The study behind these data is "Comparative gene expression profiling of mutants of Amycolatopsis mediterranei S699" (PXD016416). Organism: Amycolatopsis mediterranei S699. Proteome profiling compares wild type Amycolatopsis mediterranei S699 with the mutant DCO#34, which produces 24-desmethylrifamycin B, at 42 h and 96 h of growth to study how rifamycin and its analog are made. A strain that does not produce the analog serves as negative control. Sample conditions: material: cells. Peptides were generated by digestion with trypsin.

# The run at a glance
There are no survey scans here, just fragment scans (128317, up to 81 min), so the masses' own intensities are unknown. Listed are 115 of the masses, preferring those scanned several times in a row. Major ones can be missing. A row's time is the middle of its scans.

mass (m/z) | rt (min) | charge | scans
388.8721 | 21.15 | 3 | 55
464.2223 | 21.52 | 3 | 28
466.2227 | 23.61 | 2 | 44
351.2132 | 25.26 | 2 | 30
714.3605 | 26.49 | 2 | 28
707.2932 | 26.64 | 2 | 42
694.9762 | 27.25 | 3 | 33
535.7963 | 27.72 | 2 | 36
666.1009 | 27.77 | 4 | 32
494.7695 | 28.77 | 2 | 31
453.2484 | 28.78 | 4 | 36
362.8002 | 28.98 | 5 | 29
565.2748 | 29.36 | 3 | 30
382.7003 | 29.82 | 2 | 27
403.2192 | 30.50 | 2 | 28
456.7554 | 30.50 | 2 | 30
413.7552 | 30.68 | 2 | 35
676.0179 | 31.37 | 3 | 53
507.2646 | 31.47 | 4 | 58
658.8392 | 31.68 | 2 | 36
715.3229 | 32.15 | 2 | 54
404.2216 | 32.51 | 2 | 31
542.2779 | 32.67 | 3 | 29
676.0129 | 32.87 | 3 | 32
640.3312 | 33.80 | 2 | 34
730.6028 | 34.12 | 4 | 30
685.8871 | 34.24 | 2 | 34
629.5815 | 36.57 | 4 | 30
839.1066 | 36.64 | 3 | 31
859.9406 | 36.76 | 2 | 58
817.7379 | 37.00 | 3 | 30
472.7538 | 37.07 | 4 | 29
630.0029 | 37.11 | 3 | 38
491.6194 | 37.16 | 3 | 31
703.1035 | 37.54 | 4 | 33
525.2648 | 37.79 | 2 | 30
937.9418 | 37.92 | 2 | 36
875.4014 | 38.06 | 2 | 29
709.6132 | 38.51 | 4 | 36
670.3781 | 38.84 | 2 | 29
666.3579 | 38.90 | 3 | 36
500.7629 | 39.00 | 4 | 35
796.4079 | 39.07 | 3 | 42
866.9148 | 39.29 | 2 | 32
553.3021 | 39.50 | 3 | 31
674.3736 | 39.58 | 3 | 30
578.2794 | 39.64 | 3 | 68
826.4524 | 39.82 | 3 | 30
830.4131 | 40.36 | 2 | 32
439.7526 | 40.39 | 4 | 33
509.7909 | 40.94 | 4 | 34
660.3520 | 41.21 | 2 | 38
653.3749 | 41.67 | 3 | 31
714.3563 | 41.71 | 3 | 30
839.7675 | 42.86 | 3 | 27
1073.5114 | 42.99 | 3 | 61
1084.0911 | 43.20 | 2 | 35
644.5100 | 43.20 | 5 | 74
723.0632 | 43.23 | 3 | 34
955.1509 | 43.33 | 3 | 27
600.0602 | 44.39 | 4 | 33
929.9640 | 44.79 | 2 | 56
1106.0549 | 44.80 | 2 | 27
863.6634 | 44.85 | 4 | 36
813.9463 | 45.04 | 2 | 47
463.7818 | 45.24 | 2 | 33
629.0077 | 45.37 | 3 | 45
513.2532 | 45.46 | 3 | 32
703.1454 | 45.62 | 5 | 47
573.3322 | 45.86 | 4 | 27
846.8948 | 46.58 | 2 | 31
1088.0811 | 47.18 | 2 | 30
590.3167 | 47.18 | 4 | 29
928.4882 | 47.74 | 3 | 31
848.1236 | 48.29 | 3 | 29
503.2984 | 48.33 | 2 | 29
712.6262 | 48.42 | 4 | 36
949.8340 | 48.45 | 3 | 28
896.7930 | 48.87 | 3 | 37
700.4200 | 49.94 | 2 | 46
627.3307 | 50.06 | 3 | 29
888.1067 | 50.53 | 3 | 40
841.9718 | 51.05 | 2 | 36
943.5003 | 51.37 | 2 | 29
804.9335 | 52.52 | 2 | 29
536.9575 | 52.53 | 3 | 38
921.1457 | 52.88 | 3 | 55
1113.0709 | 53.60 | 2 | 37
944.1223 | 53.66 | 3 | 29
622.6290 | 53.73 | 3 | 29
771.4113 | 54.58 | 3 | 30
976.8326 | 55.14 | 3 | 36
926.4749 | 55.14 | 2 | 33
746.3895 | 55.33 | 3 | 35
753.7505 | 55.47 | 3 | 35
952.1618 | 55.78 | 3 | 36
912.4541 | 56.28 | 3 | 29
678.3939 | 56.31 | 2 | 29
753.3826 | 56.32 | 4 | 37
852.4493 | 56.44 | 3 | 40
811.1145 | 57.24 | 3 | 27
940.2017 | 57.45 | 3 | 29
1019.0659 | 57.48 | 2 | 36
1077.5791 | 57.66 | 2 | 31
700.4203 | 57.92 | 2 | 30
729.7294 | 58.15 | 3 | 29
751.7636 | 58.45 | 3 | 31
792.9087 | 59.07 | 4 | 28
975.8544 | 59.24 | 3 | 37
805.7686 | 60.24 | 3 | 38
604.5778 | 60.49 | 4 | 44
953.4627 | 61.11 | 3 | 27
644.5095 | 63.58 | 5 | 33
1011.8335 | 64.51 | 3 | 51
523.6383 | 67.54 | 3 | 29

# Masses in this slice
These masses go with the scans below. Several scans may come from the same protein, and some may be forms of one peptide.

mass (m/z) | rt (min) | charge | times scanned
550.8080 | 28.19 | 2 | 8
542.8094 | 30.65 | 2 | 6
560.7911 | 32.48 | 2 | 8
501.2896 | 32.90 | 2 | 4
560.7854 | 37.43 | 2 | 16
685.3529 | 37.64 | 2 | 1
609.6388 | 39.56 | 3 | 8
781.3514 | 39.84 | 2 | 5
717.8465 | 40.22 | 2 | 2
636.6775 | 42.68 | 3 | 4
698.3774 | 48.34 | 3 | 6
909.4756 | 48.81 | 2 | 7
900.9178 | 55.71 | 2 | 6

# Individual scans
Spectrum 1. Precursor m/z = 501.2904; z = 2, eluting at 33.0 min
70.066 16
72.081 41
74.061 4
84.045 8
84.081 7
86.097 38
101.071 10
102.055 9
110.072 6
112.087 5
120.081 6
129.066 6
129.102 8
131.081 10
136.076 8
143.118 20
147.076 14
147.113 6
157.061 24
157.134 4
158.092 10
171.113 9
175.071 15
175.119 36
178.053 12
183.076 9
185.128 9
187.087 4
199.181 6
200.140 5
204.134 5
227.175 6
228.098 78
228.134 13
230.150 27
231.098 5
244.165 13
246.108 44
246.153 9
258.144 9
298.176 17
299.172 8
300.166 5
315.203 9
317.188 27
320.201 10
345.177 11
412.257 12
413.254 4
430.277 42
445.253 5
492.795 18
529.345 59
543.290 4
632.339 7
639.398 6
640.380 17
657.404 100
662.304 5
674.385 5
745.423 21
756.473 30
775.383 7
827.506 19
Peak identities:
* 72.081 = immonium V
* 84.045 = immonium Q-NH3
* 86.097 = immonium L/I
* 101.071 = immonium Q
* 112.087 = immonium R-NH3
* 143.118 = int. AV-CO
* 147.076 = a2
* 157.061 = b2-H2O
* 157.134 = int. LA-CO
* 158.092 = y1-NH3
* 171.113 = int. AV
* 175.071 = b2
* 175.119 = y1
* 185.128 = int. LA
* 200.140 = int. VQ-CO
* 228.098 = b3-H2O
* 228.134 = int. VQ
* 246.108 = b3
* 246.153 = y2
* 258.144 = int. SAV
* 299.172 = int. AVQ
* 300.166 = y3-NH3
* 345.177 = b4
* 412.257 = int. QVLA
* 413.254 = y4-NH3
* 430.277 = y4
* 529.345 = y5
* 640.380 = y6-NH3
* 657.404 = y6
* 756.473 = y7
* 827.506 = y8
Top candidate: SSAVQVLAAR, 99%
Source protein: Arginine--tRNA ligase (argS, A0A9R0P5A8)

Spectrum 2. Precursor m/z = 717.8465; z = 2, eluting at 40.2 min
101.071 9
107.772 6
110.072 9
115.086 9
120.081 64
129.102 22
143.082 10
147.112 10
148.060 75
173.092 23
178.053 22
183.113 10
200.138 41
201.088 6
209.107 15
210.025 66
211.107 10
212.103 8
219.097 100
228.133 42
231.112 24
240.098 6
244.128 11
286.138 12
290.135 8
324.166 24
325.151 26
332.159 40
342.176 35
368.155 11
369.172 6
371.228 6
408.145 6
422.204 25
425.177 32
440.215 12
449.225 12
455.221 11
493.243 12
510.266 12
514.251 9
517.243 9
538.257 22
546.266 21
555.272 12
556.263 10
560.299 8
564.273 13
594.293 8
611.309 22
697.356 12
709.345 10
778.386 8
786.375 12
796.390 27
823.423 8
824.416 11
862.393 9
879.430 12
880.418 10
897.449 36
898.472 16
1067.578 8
Peak identities:
* 101.071 = a1
* 115.086 = int. AA-CO
* 120.081 = immonium F
* 143.082 = int. AA
* 148.060 = y1
* 173.092 = int. AT
* 200.138 = a2
* 201.088 = y2-H2O
* 211.107 = b2-NH3
* 212.103 = int. NP
* 219.097 = y2
* 228.133 = b2
* 244.128 = int. TAA
* 290.135 = y3
* 324.166 = b3-H2O
* 325.151 = b3-NH3
* 342.176 = b3
* 422.204 = b4-NH3
* 455.221 = int. PATGQ
* 493.243 = b5-NH3
* 510.266 = b5
* 538.257 = y5
* 594.293 = b6-NH3
* 611.309 = b6
* 778.386 = b8-H2O
* 796.390 = b8
* 879.430 = b9-H2O
* 880.418 = b9-NH3
* 897.449 = b9
Top candidate: QVNPATGQTFTAAE, 99%
Source protein: cytochrome-c oxidase (RAM_11170, A0A9R0U7J3)

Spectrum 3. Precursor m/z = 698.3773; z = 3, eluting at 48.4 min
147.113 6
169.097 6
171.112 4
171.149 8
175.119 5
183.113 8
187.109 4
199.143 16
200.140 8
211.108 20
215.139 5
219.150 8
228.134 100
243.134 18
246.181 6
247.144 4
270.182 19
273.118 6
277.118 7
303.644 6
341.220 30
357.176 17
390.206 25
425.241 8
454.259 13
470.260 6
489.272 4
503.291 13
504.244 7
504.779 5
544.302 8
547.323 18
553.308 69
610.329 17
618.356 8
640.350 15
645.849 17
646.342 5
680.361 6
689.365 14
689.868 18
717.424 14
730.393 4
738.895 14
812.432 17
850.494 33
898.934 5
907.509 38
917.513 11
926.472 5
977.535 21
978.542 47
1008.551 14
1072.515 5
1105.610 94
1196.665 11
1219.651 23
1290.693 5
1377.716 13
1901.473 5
Peak identities:
* 169.097 = int. VS-H2O
* 171.112 = int. LG
* 175.119 = y1
* 187.109 = int. VS
* 200.140 = a2
* 211.108 = b2-NH3
* 215.139 = int. LE-CO
* 219.150 = int. FV-CO
* 228.134 = b2
* 243.134 = int. LE
* 247.144 = int. FV
* 273.118 = int. SAN
* 277.118 = int. EF
* 341.220 = b3
* 357.176 = int. NLE
* 390.206 = y4
* 454.259 = y9++
* 470.260 = b4
* 489.272 = int. LEFV
* 503.291 = y5
* 504.244 = int. NLEF
* 504.779 = y10++
* 544.302 = y11-H2O++
* 553.308 = y11++
* 610.329 = y12++
* 640.350 = y6
* 645.849 = y13++
* 680.361 = y14-H2O++
* 689.365 = y14++
* 689.868 = y14++ 13C
* 730.393 = y15-NH3++
* 738.895 = y15++
* 812.432 = y16++
* 850.494 = y8
* 907.509 = y9
* 1008.551 = y10
* 1105.610 = y11
* 1219.651 = y12
* 1290.693 = y13
* 1377.716 = y14
Top candidate: INLEFVSANPTGPIHLGGTR, 99%
Source protein: Arginine--tRNA ligase (argS, A0A9R0P5A8)

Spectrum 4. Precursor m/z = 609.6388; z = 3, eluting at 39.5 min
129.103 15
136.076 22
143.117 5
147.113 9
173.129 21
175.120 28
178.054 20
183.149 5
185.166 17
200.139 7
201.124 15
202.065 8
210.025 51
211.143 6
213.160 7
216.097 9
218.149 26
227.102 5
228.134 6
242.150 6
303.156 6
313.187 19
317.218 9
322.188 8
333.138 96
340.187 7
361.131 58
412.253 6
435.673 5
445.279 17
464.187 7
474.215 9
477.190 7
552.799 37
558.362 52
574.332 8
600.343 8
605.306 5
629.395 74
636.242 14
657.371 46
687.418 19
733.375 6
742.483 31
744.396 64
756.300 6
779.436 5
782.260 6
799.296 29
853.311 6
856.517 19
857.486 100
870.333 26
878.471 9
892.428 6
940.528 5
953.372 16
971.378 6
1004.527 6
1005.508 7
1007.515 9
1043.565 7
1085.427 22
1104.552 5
Peak identities:
* 129.103 = y1-H2O
* 136.076 = immonium Y
* 147.113 = y1
* 200.139 = y2-H2O
* 201.124 = y2-NH3
* 218.149 = y2
* 313.187 = int. ALQ
* 317.218 = y3
* 412.253 = int. NLAL
* 435.673 = b8++
* 445.279 = y4
* 464.187 = b4
* 477.190 = b9-H2O++
* 558.362 = y5
* 629.395 = y6
* 636.242 = b6
* 742.483 = y7
* 782.260 = b7-NH3
* 799.296 = b7
* 853.311 = b8-NH3
* 856.517 = y8
* 870.333 = b8
* 940.528 = y9-NH3
* 953.372 = b9-H2O
* 971.378 = b9
* 1085.427 = b10
Top candidate: NPDHGDYATNLALQVAK, 99%
Source protein: Arginine--tRNA ligase (argS, A0A9R0P5A8)

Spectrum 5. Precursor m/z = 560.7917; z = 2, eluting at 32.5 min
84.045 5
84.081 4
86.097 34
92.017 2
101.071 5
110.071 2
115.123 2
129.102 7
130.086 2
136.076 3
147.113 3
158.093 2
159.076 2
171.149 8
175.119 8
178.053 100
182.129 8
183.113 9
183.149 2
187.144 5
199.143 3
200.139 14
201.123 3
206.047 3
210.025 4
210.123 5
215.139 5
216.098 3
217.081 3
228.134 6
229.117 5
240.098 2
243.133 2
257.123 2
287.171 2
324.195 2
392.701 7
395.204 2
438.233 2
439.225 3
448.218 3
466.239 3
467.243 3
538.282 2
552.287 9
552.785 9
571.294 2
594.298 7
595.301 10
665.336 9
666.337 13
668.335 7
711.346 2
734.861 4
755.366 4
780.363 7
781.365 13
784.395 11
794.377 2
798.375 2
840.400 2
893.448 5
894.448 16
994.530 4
Peak identities:
* 84.045 = immonium Q-NH3
* 86.097 = immonium L/I
* 101.071 = a1
* 136.076 = immonium Y
* 158.093 = y1-NH3
* 175.119 = y1
* 200.139 = a2
* 210.123 = b2-H2O
* 228.134 = b2
* 324.195 = b3-NH3
* 395.204 = y3
* 438.233 = b4-H2O
* 466.239 = y4
* 594.298 = y6
* 665.336 = y7
* 780.363 = y8
* 893.448 = y9
Top candidate: QVLDAGAAYGR, 99%
Source protein: Arginine--tRNA ligase (argS, A0A9R0P5A8)

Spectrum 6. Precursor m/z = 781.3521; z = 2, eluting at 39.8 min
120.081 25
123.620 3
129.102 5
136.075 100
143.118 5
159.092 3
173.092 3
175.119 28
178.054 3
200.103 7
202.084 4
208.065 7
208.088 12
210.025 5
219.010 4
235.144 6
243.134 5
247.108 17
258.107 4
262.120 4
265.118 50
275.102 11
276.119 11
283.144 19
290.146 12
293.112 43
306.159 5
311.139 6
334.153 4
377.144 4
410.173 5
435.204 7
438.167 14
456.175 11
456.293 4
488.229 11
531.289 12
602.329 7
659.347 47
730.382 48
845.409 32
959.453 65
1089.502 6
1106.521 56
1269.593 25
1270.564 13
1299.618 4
Peak identities:
* 120.081 = immonium F
* 136.075 = immonium Y
* 175.119 = y1
* 200.103 = int. AQ
* 262.120 = int. FN
* 265.118 = a2
* 275.102 = b2-H2O
* 283.144 = int. YF-CO
* 290.146 = y2
* 293.112 = b2
* 311.139 = int. YF
* 377.144 = int. FND
* 438.167 = b3-H2O
* 456.175 = b3
* 531.289 = y4
* 602.329 = y5
* 659.347 = y6
* 730.382 = y7
* 845.409 = y8
* 959.453 = y9
* 1089.502 = y10-NH3
* 1106.521 = y10
* 1269.593 = y11
Top candidate: EYYFNDAGAQIDR, 99%
Source protein: Arginine--tRNA ligase (argS, A0A9R0P5A8)

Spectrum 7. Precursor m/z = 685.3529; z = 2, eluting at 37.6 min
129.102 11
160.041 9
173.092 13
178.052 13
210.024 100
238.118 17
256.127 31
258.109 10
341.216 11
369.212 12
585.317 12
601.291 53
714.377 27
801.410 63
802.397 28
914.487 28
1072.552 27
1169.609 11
Peak identities:
* 173.092 = a2
* 238.118 = int. PSA-H2O
* 256.127 = int. PSA
* 369.212 = int. PSAL
* 585.317 = y11++
* 601.291 = y5
* 714.377 = y6
* 801.410 = y7
* 914.487 = y8
* 1072.552 = y10
* 1169.609 = y11
Top candidate: AEPSALSLPEAER, 99%
Source protein: Arginine--tRNA ligase (argS, A0A9R0P5A8)

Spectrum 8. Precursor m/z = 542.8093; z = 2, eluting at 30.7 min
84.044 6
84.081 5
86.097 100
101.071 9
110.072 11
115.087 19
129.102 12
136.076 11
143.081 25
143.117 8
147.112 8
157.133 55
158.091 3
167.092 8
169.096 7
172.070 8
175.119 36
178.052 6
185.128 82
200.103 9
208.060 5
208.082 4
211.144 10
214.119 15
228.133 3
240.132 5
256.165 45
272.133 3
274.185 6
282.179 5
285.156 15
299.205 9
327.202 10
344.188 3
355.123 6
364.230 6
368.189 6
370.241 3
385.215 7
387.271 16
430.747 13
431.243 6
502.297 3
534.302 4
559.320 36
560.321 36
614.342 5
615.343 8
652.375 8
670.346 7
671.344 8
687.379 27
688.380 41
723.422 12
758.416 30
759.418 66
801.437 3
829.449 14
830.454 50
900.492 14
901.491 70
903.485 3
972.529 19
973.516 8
Peak identities:
* 84.044 = immonium Q-NH3
* 86.097 = immonium L/I
* 101.071 = immonium Q
* 115.087 = int. AA-CO
* 143.081 = int. AA
* 157.133 = a2
* 158.091 = y1-NH3
* 175.119 = y1
* 185.128 = b2
* 200.103 = int. AQ
* 214.119 = int. AAA
* 256.165 = b3
* 274.185 = y2
* 285.156 = int. AAAA
* 299.205 = a4
* 327.202 = b4
* 344.188 = y6++
* 370.241 = y3-NH3
* 387.271 = y3
* 502.297 = y4
* 534.302 = prec-NH3++
* 559.320 = y5
* 670.346 = y6-NH3
* 687.379 = y6
* 758.416 = y7
* 829.449 = y8
* 900.492 = y9
Top candidate: LAAAAQGDIVR, 99%
Source protein: Arginine--tRNA ligase (argS, A0A9R0P5A8)

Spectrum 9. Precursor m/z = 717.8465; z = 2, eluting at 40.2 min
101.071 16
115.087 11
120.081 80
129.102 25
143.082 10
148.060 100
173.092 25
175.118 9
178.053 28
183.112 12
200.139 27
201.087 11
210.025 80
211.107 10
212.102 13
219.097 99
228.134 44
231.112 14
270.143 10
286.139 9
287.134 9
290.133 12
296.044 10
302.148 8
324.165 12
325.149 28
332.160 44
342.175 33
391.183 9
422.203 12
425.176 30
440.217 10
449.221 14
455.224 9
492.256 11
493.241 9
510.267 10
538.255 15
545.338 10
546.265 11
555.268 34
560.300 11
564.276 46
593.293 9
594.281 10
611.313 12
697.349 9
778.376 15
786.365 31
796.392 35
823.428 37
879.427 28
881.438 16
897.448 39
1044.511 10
The same precursor as scan 2 and at about the same time. Recurring here: scan 2's b5, b6, b8, b9, y1, y2, y3 and y5.
Peak identities:
* 101.071 = a1
* 115.087 = int. AA-CO
* 120.081 = immonium F
* 143.082 = int. AA
* 148.060 = y1
* 173.092 = int. AT
* 200.139 = a2
* 201.087 = y2-H2O
* 211.107 = b2-NH3
* 212.102 = int. NP
* 219.097 = y2
* 228.134 = b2
* 270.143 = int. PAT
* 287.134 = int. TGQ
* 290.133 = y3
* 324.165 = b3-H2O
* 325.149 = b3-NH3
* 342.175 = b3
* 391.183 = y4
* 422.203 = b4-NH3
* 455.224 = int. PATGQ
* 492.256 = b5-H2O
* 493.241 = b5-NH3
* 510.267 = b5
* 538.255 = y5
* 593.293 = b6-H2O
* 594.281 = b6-NH3
* 611.313 = b6
* 778.376 = b8-H2O
* 796.392 = b8
* 879.427 = b9-H2O
* 897.448 = b9
* 1044.511 = b10
Top candidate: QVNPATGQTFTAAE, 99%
Source protein: cytochrome-c oxidase (RAM_11170, A0A9R0U7J3)

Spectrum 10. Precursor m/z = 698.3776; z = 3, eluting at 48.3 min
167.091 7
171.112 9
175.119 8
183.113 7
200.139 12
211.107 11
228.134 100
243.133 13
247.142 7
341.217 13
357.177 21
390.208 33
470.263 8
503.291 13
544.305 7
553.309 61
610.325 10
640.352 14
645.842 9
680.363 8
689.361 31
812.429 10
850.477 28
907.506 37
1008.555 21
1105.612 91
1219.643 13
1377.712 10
The same precursor as scan 3 and at about the same time. Recurring here: that scan's y11, y11++, y12, y12++, y13++, y14, y14++ and y16++.
Peak identities:
* 171.112 = int. LG
* 175.119 = y1
* 200.139 = a2
* 211.107 = b2-NH3
* 228.134 = b2
* 243.133 = int. LE
* 247.142 = int. FV
* 341.217 = b3
* 357.177 = int. NLE
* 390.208 = y4
* 470.263 = b4
* 503.291 = y5
* 544.305 = y11-H2O++
* 553.309 = y11++
* 610.325 = y12++
* 640.352 = y6
* 645.842 = y13++
* 680.363 = y14-H2O++
* 689.361 = y14++
* 812.429 = y16++
* 850.477 = y8
* 907.506 = y9
* 1008.555 = y10
* 1105.612 = y11
* 1219.643 = y12
* 1377.712 = y14
Top candidate: INLEFVSANPTGPIHLGGTR, 99%
Source protein: Arginine--tRNA ligase (argS, A0A9R0P5A8)

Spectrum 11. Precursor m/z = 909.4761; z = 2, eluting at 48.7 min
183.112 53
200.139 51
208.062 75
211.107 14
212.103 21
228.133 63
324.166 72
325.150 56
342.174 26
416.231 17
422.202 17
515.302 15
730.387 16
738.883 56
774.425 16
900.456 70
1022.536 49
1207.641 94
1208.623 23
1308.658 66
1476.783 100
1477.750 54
Relative to scan 9, the neutral mass is about 383.26 Da heavier. The peaks in common include that scan's b2 and b3. Shifted by that mass: that scan's y4 to 774.425 (y8 here).
Peak identities:
* 200.139 = a2
* 211.107 = b2-NH3
* 212.103 = int. NP
* 228.133 = b2
* 324.166 = b3-H2O
* 325.150 = b3-NH3
* 342.174 = b3
* 422.202 = b4-NH3
* 730.387 = y15-NH3++
* 738.883 = y15++
* 774.425 = y8
* 900.456 = prec-H2O++
* 1022.536 = y10
* 1207.641 = y12
* 1308.658 = y13
* 1476.783 = y15
Top candidate: QVNPATGQTFTAAEALAK, 90%
Source protein: cytochrome-c oxidase (RAM_11170, A0A9R0U7J3)

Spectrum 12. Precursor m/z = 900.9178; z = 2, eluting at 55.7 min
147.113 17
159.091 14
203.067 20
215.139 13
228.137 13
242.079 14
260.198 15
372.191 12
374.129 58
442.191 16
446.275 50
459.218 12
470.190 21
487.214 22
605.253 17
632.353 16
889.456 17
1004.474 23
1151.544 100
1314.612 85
Peak identities:
* 147.113 = y1
* 159.091 = immonium W
* 203.067 = b2
* 242.079 = b3-H2O
* 260.198 = y2
* 374.129 = b4
* 446.275 = y3
* 459.218 = a5
* 470.190 = b5-NH3
* 487.214 = b5
* 632.353 = y4
* 889.456 = y7
* 1004.474 = y8
* 1151.544 = y9
* 1314.612 = y10
Top candidate: DSGNLYFDEGAWWLK, 99%
Source protein: Arginine--tRNA ligase (argS, A0A9R0P5A8)

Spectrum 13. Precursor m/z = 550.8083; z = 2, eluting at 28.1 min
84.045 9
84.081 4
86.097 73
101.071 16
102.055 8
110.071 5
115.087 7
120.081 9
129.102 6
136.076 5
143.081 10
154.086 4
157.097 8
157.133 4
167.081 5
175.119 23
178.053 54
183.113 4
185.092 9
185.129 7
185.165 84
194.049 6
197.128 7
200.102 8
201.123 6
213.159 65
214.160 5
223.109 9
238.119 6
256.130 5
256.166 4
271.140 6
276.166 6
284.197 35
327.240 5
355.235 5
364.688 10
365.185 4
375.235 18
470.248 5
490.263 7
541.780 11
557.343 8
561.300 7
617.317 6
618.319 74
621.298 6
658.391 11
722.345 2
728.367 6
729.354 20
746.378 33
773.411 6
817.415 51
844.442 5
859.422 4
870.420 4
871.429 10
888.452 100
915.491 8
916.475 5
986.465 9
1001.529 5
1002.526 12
Peak identities:
* 84.045 = immonium Q-NH3
* 86.097 = immonium L/I
* 101.071 = immonium Q
* 115.087 = int. AA-CO
* 143.081 = int. AA
* 157.133 = int. LA-CO
* 175.119 = y1
* 183.113 = int. VT-H2O
* 185.129 = int. LA
* 185.165 = a2
* 200.102 = int. AQ
* 201.123 = int. VT
* 213.159 = b2
* 256.166 = int. LAA
* 271.140 = int. AAQ
* 276.166 = y2
* 284.197 = b3
* 327.240 = a4
* 355.235 = b4
* 364.688 = y7-H2O++
* 375.235 = y3
* 490.263 = y4
* 561.300 = y5
* 618.319 = y6
* 728.367 = y7-H2O
* 729.354 = y7-NH3
* 746.378 = y7
* 817.415 = y8
* 871.429 = y9-NH3
* 888.452 = y9
* 1001.529 = y10
Top candidate: VLAAQGADVTR, 99%
Source protein: Arginine--tRNA ligase (argS, A0A9R0P5A8)

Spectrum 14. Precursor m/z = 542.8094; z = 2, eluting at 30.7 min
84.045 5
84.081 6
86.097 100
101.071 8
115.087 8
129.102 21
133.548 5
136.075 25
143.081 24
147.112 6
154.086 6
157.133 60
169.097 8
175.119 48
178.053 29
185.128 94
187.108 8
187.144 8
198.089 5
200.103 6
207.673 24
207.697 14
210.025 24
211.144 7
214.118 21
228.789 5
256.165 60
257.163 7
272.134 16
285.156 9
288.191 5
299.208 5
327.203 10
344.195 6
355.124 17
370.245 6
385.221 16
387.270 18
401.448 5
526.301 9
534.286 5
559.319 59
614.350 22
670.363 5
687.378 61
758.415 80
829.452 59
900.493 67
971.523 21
The same precursor as scan 8 and at about the same time. Recurring here: that scan's y1, y3, y5, y6, y6++, y7, y8 and y9.
Peak identities:
* 84.045 = immonium Q-NH3
* 86.097 = immonium L/I
* 101.071 = immonium Q
* 115.087 = int. AA-CO
* 143.081 = int. AA
* 157.133 = a2
* 175.119 = y1
* 185.128 = b2
* 200.103 = int. AQ
* 214.118 = int. AAA
* 256.165 = b3
* 257.163 = y2-NH3
* 285.156 = int. AAAA
* 299.208 = a4
* 327.203 = b4
* 344.195 = y6++
* 370.245 = y3-NH3
* 387.270 = y3
* 526.301 = b6
* 559.319 = y5
* 687.378 = y6
* 758.415 = y7
* 829.452 = y8
* 900.493 = y9
* 971.523 = y10
Top candidate: LAAAAQGDIVR, 99%
Source protein: Arginine--tRNA ligase (argS, A0A9R0P5A8)

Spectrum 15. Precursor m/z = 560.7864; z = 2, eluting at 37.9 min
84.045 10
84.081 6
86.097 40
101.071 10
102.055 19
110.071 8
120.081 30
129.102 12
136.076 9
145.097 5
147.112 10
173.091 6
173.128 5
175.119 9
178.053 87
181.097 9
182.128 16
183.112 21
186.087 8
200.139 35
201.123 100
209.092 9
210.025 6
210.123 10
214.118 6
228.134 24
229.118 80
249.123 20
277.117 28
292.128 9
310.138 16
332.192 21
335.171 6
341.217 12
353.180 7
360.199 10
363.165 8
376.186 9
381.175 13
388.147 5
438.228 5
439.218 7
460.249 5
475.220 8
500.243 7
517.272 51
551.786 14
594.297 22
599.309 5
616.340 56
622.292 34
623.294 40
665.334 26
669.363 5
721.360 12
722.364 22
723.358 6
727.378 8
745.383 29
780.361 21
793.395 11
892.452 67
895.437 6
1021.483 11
The same precursor as scan 5, but 5 min later. Recurring here: that scan's b2, y1, y6, y7 and y8.
Peak identities:
* 84.045 = immonium Q-NH3
* 86.097 = immonium L/I
* 101.071 = a1
* 136.076 = immonium Y
* 175.119 = y1
* 200.139 = a2
* 210.123 = b2-H2O
* 228.134 = b2
* 341.217 = b3
* 439.218 = b4-NH3
* 551.786 = prec-H2O++
* 594.297 = y6
* 665.334 = y7
* 780.361 = y8
Top candidate: QVLDAGAAYGR, 90%
Source protein: Arginine--tRNA ligase (argS, A0A9R0P5A8)

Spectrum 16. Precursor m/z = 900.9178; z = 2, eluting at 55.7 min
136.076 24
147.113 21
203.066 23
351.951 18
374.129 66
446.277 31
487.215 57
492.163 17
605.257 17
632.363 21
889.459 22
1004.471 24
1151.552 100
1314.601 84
The same precursor as scan 12 and at about the same time. Recurring here: scan 12's b5, y1, y3, y4, y7, y8, y9 and y10.
Peak identities:
* 136.076 = immonium Y
* 147.113 = y1
* 203.066 = b2
* 374.129 = b4
* 446.277 = y3
* 487.215 = b5
* 632.363 = y4
* 889.459 = y7
* 1004.471 = y8
* 1151.552 = y9
* 1314.601 = y10
Top candidate: DSGNLYFDEGAWWLK, 99%
Source protein: Arginine--tRNA ligase (argS, A0A9R0P5A8)

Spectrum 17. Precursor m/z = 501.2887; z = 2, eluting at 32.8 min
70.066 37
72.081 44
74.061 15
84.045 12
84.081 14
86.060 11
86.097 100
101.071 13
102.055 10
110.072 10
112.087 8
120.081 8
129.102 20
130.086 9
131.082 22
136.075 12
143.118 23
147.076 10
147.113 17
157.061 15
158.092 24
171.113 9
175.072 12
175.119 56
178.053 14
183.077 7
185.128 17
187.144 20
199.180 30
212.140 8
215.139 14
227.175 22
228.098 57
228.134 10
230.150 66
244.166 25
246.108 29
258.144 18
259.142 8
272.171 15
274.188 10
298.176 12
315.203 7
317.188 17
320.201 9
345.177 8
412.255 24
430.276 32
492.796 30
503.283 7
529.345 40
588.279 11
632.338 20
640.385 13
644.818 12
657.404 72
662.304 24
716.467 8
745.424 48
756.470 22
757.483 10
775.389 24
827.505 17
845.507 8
Same precursor as scan 1 and at about the same time. Recurring here: that scan's b3, b4, y1, y4, y5, y6, y7 and y8.
Peak identities:
* 72.081 = immonium V
* 84.045 = immonium Q-NH3
* 86.097 = immonium L/I
* 101.071 = immonium Q
* 112.087 = immonium R-NH3
* 143.118 = int. AV-CO
* 147.076 = a2
* 157.061 = b2-H2O
* 158.092 = y1-NH3
* 171.113 = int. AV
* 175.072 = b2
* 175.119 = y1
* 185.128 = int. LA
* 228.098 = b3-H2O
* 228.134 = int. VQ
* 246.108 = b3
* 258.144 = int. SAV
* 345.177 = b4
* 412.255 = int. QVLA
* 430.276 = y4
* 529.345 = y5
* 657.404 = y6
* 756.470 = y7
* 827.505 = y8
Top candidate: SSAVQVLAAR, 99%
Source protein: Arginine--tRNA ligase (argS, A0A9R0P5A8)

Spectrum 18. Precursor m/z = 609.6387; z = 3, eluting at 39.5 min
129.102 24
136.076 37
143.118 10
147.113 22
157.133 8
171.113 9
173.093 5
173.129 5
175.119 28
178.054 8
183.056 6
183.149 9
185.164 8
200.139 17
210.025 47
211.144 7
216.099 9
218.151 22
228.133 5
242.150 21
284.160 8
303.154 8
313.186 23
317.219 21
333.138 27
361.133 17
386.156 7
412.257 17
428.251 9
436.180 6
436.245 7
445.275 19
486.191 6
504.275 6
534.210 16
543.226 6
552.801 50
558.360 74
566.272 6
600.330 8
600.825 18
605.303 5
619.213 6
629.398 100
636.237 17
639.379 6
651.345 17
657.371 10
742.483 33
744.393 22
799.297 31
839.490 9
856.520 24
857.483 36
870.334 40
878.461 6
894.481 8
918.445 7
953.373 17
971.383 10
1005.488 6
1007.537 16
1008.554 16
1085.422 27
The same precursor as scan 4 and at about the same time. Shared peaks include scan 4's y1, y2, y3, y4, y5, y6, y7 and y8.
Peak identities:
* 129.102 = y1-H2O
* 136.076 = immonium Y
* 143.118 = int. VA-CO
* 147.113 = y1
* 171.113 = int. VA
* 173.093 = int. AT
* 200.139 = y2-H2O
* 216.099 = int. TN
* 218.151 = y2
* 228.133 = int. NL
* 242.150 = int. LQ
* 313.186 = int. ALQ
* 317.219 = y3
* 412.257 = int. NLAL
* 428.251 = y4-NH3
* 445.275 = y4
* 486.191 = b9++
* 534.210 = b10-H2O++
* 543.226 = b10++
* 558.360 = y5
* 619.213 = b6-NH3
* 629.398 = y6
* 636.237 = b6
* 742.483 = y7
* 799.297 = b7
* 839.490 = y8-NH3
* 856.520 = y8
* 870.334 = b8
* 953.373 = b9-H2O
* 971.383 = b9
* 1085.422 = b10
Top candidate: NPDHGDYATNLALQVAK, 99%
Source protein: Arginine--tRNA ligase (argS, A0A9R0P5A8)

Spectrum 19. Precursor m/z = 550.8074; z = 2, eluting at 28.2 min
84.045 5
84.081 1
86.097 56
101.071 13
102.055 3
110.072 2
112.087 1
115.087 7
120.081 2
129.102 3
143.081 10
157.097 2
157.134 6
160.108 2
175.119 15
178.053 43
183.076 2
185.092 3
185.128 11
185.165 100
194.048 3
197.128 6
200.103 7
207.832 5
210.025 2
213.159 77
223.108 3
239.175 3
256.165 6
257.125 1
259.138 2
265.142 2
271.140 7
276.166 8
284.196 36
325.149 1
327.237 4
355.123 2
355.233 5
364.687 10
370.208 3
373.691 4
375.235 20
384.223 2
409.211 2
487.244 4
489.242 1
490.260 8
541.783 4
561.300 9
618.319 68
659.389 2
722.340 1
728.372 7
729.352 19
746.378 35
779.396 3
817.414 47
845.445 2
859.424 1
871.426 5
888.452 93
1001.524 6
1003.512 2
Same precursor as scan 13 and at about the same time. Recurring here: that scan's y2, y3, y4, y5, y6, y7, y8 and y9.
Peak identities:
* 84.045 = immonium Q-NH3
* 86.097 = immonium L/I
* 101.071 = immonium Q
* 112.087 = immonium R-NH3
* 115.087 = int. AA-CO
* 143.081 = int. AA
* 157.134 = int. LA-CO
* 175.119 = y1
* 185.128 = int. LA
* 185.165 = a2
* 200.103 = int. AQ
* 213.159 = b2
* 256.165 = int. LAA
* 257.125 = int. AQG
* 259.138 = y2-NH3
* 271.140 = int. AAQ
* 276.166 = y2
* 284.196 = b3
* 327.237 = a4
* 355.233 = b4
* 364.687 = y7-H2O++
* 373.691 = y7++
* 375.235 = y3
* 384.223 = int. LAAQ
* 409.211 = y8++
* 490.260 = y4
* 561.300 = y5
* 618.319 = y6
* 728.372 = y7-H2O
* 729.352 = y7-NH3
* 746.378 = y7
* 817.414 = y8
* 871.426 = y9-NH3
* 888.452 = y9
Top candidate: VLAAQGADVTR, 99%
Source protein: Arginine--tRNA ligase (argS, A0A9R0P5A8)

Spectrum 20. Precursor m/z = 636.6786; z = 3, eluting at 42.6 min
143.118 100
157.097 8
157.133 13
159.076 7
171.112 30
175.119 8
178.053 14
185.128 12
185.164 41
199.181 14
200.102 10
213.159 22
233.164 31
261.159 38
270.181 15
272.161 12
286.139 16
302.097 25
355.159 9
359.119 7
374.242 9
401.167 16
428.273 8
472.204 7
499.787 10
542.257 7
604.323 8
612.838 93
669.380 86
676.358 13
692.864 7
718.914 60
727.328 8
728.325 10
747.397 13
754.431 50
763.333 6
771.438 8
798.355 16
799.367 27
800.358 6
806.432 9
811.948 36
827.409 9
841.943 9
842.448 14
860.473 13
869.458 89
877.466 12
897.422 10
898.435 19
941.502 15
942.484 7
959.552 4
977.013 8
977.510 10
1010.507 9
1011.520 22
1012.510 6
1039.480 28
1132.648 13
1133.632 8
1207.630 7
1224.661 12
Peak identities:
* 143.118 = a2
* 171.112 = b2
* 175.119 = y1
* 185.164 = int. VL-CO
* 213.159 = int. VL
* 286.139 = b3
* 302.097 = int. DDA
* 355.159 = int. PEQ
* 401.167 = b4
* 428.273 = y3
* 472.204 = b5
* 499.787 = y8++
* 604.323 = y10-NH3++
* 612.838 = y10++
* 669.380 = y11++
* 718.914 = y12++
* 754.431 = y13++
* 771.438 = y6
* 811.948 = y14++
* 869.458 = y15++
* 1207.630 = y10-NH3
* 1224.661 = y10
Top candidate: GIDDAVLPEQVTIERPR, 99%
Source protein: Arginine--tRNA ligase (argS, A0A9R0P5A8)
Likely interfering peptide: GVLLGNADEPDWVHEEK (3+, m/z 636.64): b2 157.097, b3 270.181, y4 542.257, y6 827.409, y8 1039.480

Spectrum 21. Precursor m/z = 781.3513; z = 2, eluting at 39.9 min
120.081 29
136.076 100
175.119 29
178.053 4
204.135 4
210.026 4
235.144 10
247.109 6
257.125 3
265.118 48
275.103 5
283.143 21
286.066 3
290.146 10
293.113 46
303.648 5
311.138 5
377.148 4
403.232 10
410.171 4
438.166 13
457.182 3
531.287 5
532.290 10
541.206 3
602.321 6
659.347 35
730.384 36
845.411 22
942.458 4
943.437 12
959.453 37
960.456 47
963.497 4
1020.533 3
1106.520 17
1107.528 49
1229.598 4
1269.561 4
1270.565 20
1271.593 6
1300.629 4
Same precursor as scan 6 and at about the same time. The peaks in common include that scan's y2, y4, y5, y6, y7, y8, y9 and y10.
Peak identities:
* 120.081 = immonium F
* 136.076 = immonium Y
* 175.119 = y1
* 257.125 = int. GAQ
* 265.118 = a2
* 275.103 = b2-H2O
* 283.143 = int. YF-CO
* 290.146 = y2
* 293.113 = b2
* 311.138 = int. YF
* 377.148 = int. FND
* 403.232 = y3
* 438.166 = b3-H2O
* 531.287 = y4
* 602.321 = y5
* 659.347 = y6
* 730.384 = y7
* 845.411 = y8
* 959.453 = y9
* 1106.520 = y10
Top candidate: EYYFNDAGAQIDR, 99%
Source protein: Arginine--tRNA ligase (argS, A0A9R0P5A8)

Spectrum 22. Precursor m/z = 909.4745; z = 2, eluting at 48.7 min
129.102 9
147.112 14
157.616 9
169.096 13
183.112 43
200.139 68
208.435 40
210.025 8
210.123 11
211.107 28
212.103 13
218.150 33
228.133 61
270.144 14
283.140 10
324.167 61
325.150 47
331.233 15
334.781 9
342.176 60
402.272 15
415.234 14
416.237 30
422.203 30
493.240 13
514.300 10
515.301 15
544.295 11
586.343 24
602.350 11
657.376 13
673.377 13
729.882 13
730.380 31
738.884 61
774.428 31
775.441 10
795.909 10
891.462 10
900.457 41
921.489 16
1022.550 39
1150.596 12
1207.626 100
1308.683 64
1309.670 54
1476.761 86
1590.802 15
The same precursor as scan 11 and at about the same time. Shared peaks include that scan's b2, b3, y8, y10, y12, y13, y15 and y15++.
Peak identities:
* 129.102 = y1-H2O
* 147.112 = y1
* 169.096 = int. PA
* 200.139 = a2
* 210.123 = b2-H2O
* 211.107 = b2-NH3
* 212.103 = int. NP
* 218.150 = y2
* 228.133 = b2
* 270.144 = int. PAT
* 283.140 = int. NPA
* 324.167 = b3-H2O
* 325.150 = b3-NH3
* 331.233 = y3
* 342.176 = b3
* 402.272 = y4
* 422.203 = b4-NH3
* 493.240 = b5-NH3
* 602.350 = y6
* 673.377 = y7
* 729.882 = y15-H2O++
* 730.380 = y15-NH3++
* 738.884 = y15++
* 774.428 = y8
* 795.909 = y16++
* 900.457 = prec-H2O++
* 921.489 = y9
* 1022.550 = y10
* 1150.596 = y11
* 1207.626 = y12
* 1308.683 = y13
* 1476.761 = y15
* 1590.802 = y16
Top candidate: QVNPATGQTFTAAEALAK, 99%
Source protein: cytochrome-c oxidase (RAM_11170, A0A9R0U7J3)

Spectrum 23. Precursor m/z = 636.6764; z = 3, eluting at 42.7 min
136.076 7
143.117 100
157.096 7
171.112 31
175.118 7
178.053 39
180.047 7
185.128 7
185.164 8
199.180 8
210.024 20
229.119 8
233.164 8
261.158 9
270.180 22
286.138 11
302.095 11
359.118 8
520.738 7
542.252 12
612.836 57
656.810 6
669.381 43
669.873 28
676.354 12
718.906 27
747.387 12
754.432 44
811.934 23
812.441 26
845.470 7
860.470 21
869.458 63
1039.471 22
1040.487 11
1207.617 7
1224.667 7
The same precursor as scan 20 and at about the same time. Shared peaks include that scan's y1, y10, y10++, y11++, y12++, y13++, y14++ and y15++.
Peak identities:
* 143.117 = a2
* 171.112 = b2
* 175.118 = y1
* 229.119 = int. ID
* 286.138 = b3
* 302.095 = int. DDA
* 612.836 = y10++
* 669.381 = y11++
* 718.906 = y12++
* 754.432 = y13++
* 811.934 = y14++
* 812.441 = y14++ 13C
* 869.458 = y15++
* 1224.667 = y10
Top candidate: GIDDAVLPEQVTIERPR, 90%
Source protein: Arginine--tRNA ligase (argS, A0A9R0P5A8)

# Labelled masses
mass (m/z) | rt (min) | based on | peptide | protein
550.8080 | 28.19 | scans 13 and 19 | VLAAQGADVTR | argS
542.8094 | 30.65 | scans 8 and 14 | LAAAAQGDIVR | argS
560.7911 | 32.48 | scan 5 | QVLDAGAAYGR | argS
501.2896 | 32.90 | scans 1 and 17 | SSAVQVLAAR | argS
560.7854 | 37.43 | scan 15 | QVLDAGAAYGR | argS
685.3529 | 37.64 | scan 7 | AEPSALSLPEAER | argS
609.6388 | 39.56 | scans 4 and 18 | NPDHGDYATNLALQVAK | argS
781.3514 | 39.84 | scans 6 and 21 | EYYFNDAGAQIDR | argS
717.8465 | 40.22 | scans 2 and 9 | QVNPATGQTFTAAE | cytochrome-c oxidase (A0A9R0U7J3)
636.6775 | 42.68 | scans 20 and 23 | GIDDAVLPEQVTIERPR | argS
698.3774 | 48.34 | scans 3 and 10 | INLEFVSANPTGPIHLGGTR | argS
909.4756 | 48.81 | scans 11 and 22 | QVNPATGQTFTAAEALAK | cytochrome-c oxidase (A0A9R0U7J3)
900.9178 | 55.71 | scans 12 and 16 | DSGNLYFDEGAWWLK | argS

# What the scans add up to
- Scans 1, 3, 4, 5, 6, 7, 8, 10, 12, 13, 14, 15, 16, 17, 18, 19, 20, 21 and 23: 10 peptides of Arginine--tRNA ligase (argS, A0A9R0P5A8). These scans cover residues 12-55, 93-114, 123-142, 153-176, 210-222 and 273-287 of its 553 residues.
- Scans 2, 9, 11 and 22: 2 peptides of cytochrome-c oxidase (RAM_11170, A0A9R0U7J3). These scans cover residues 269-286 of its 314 residues.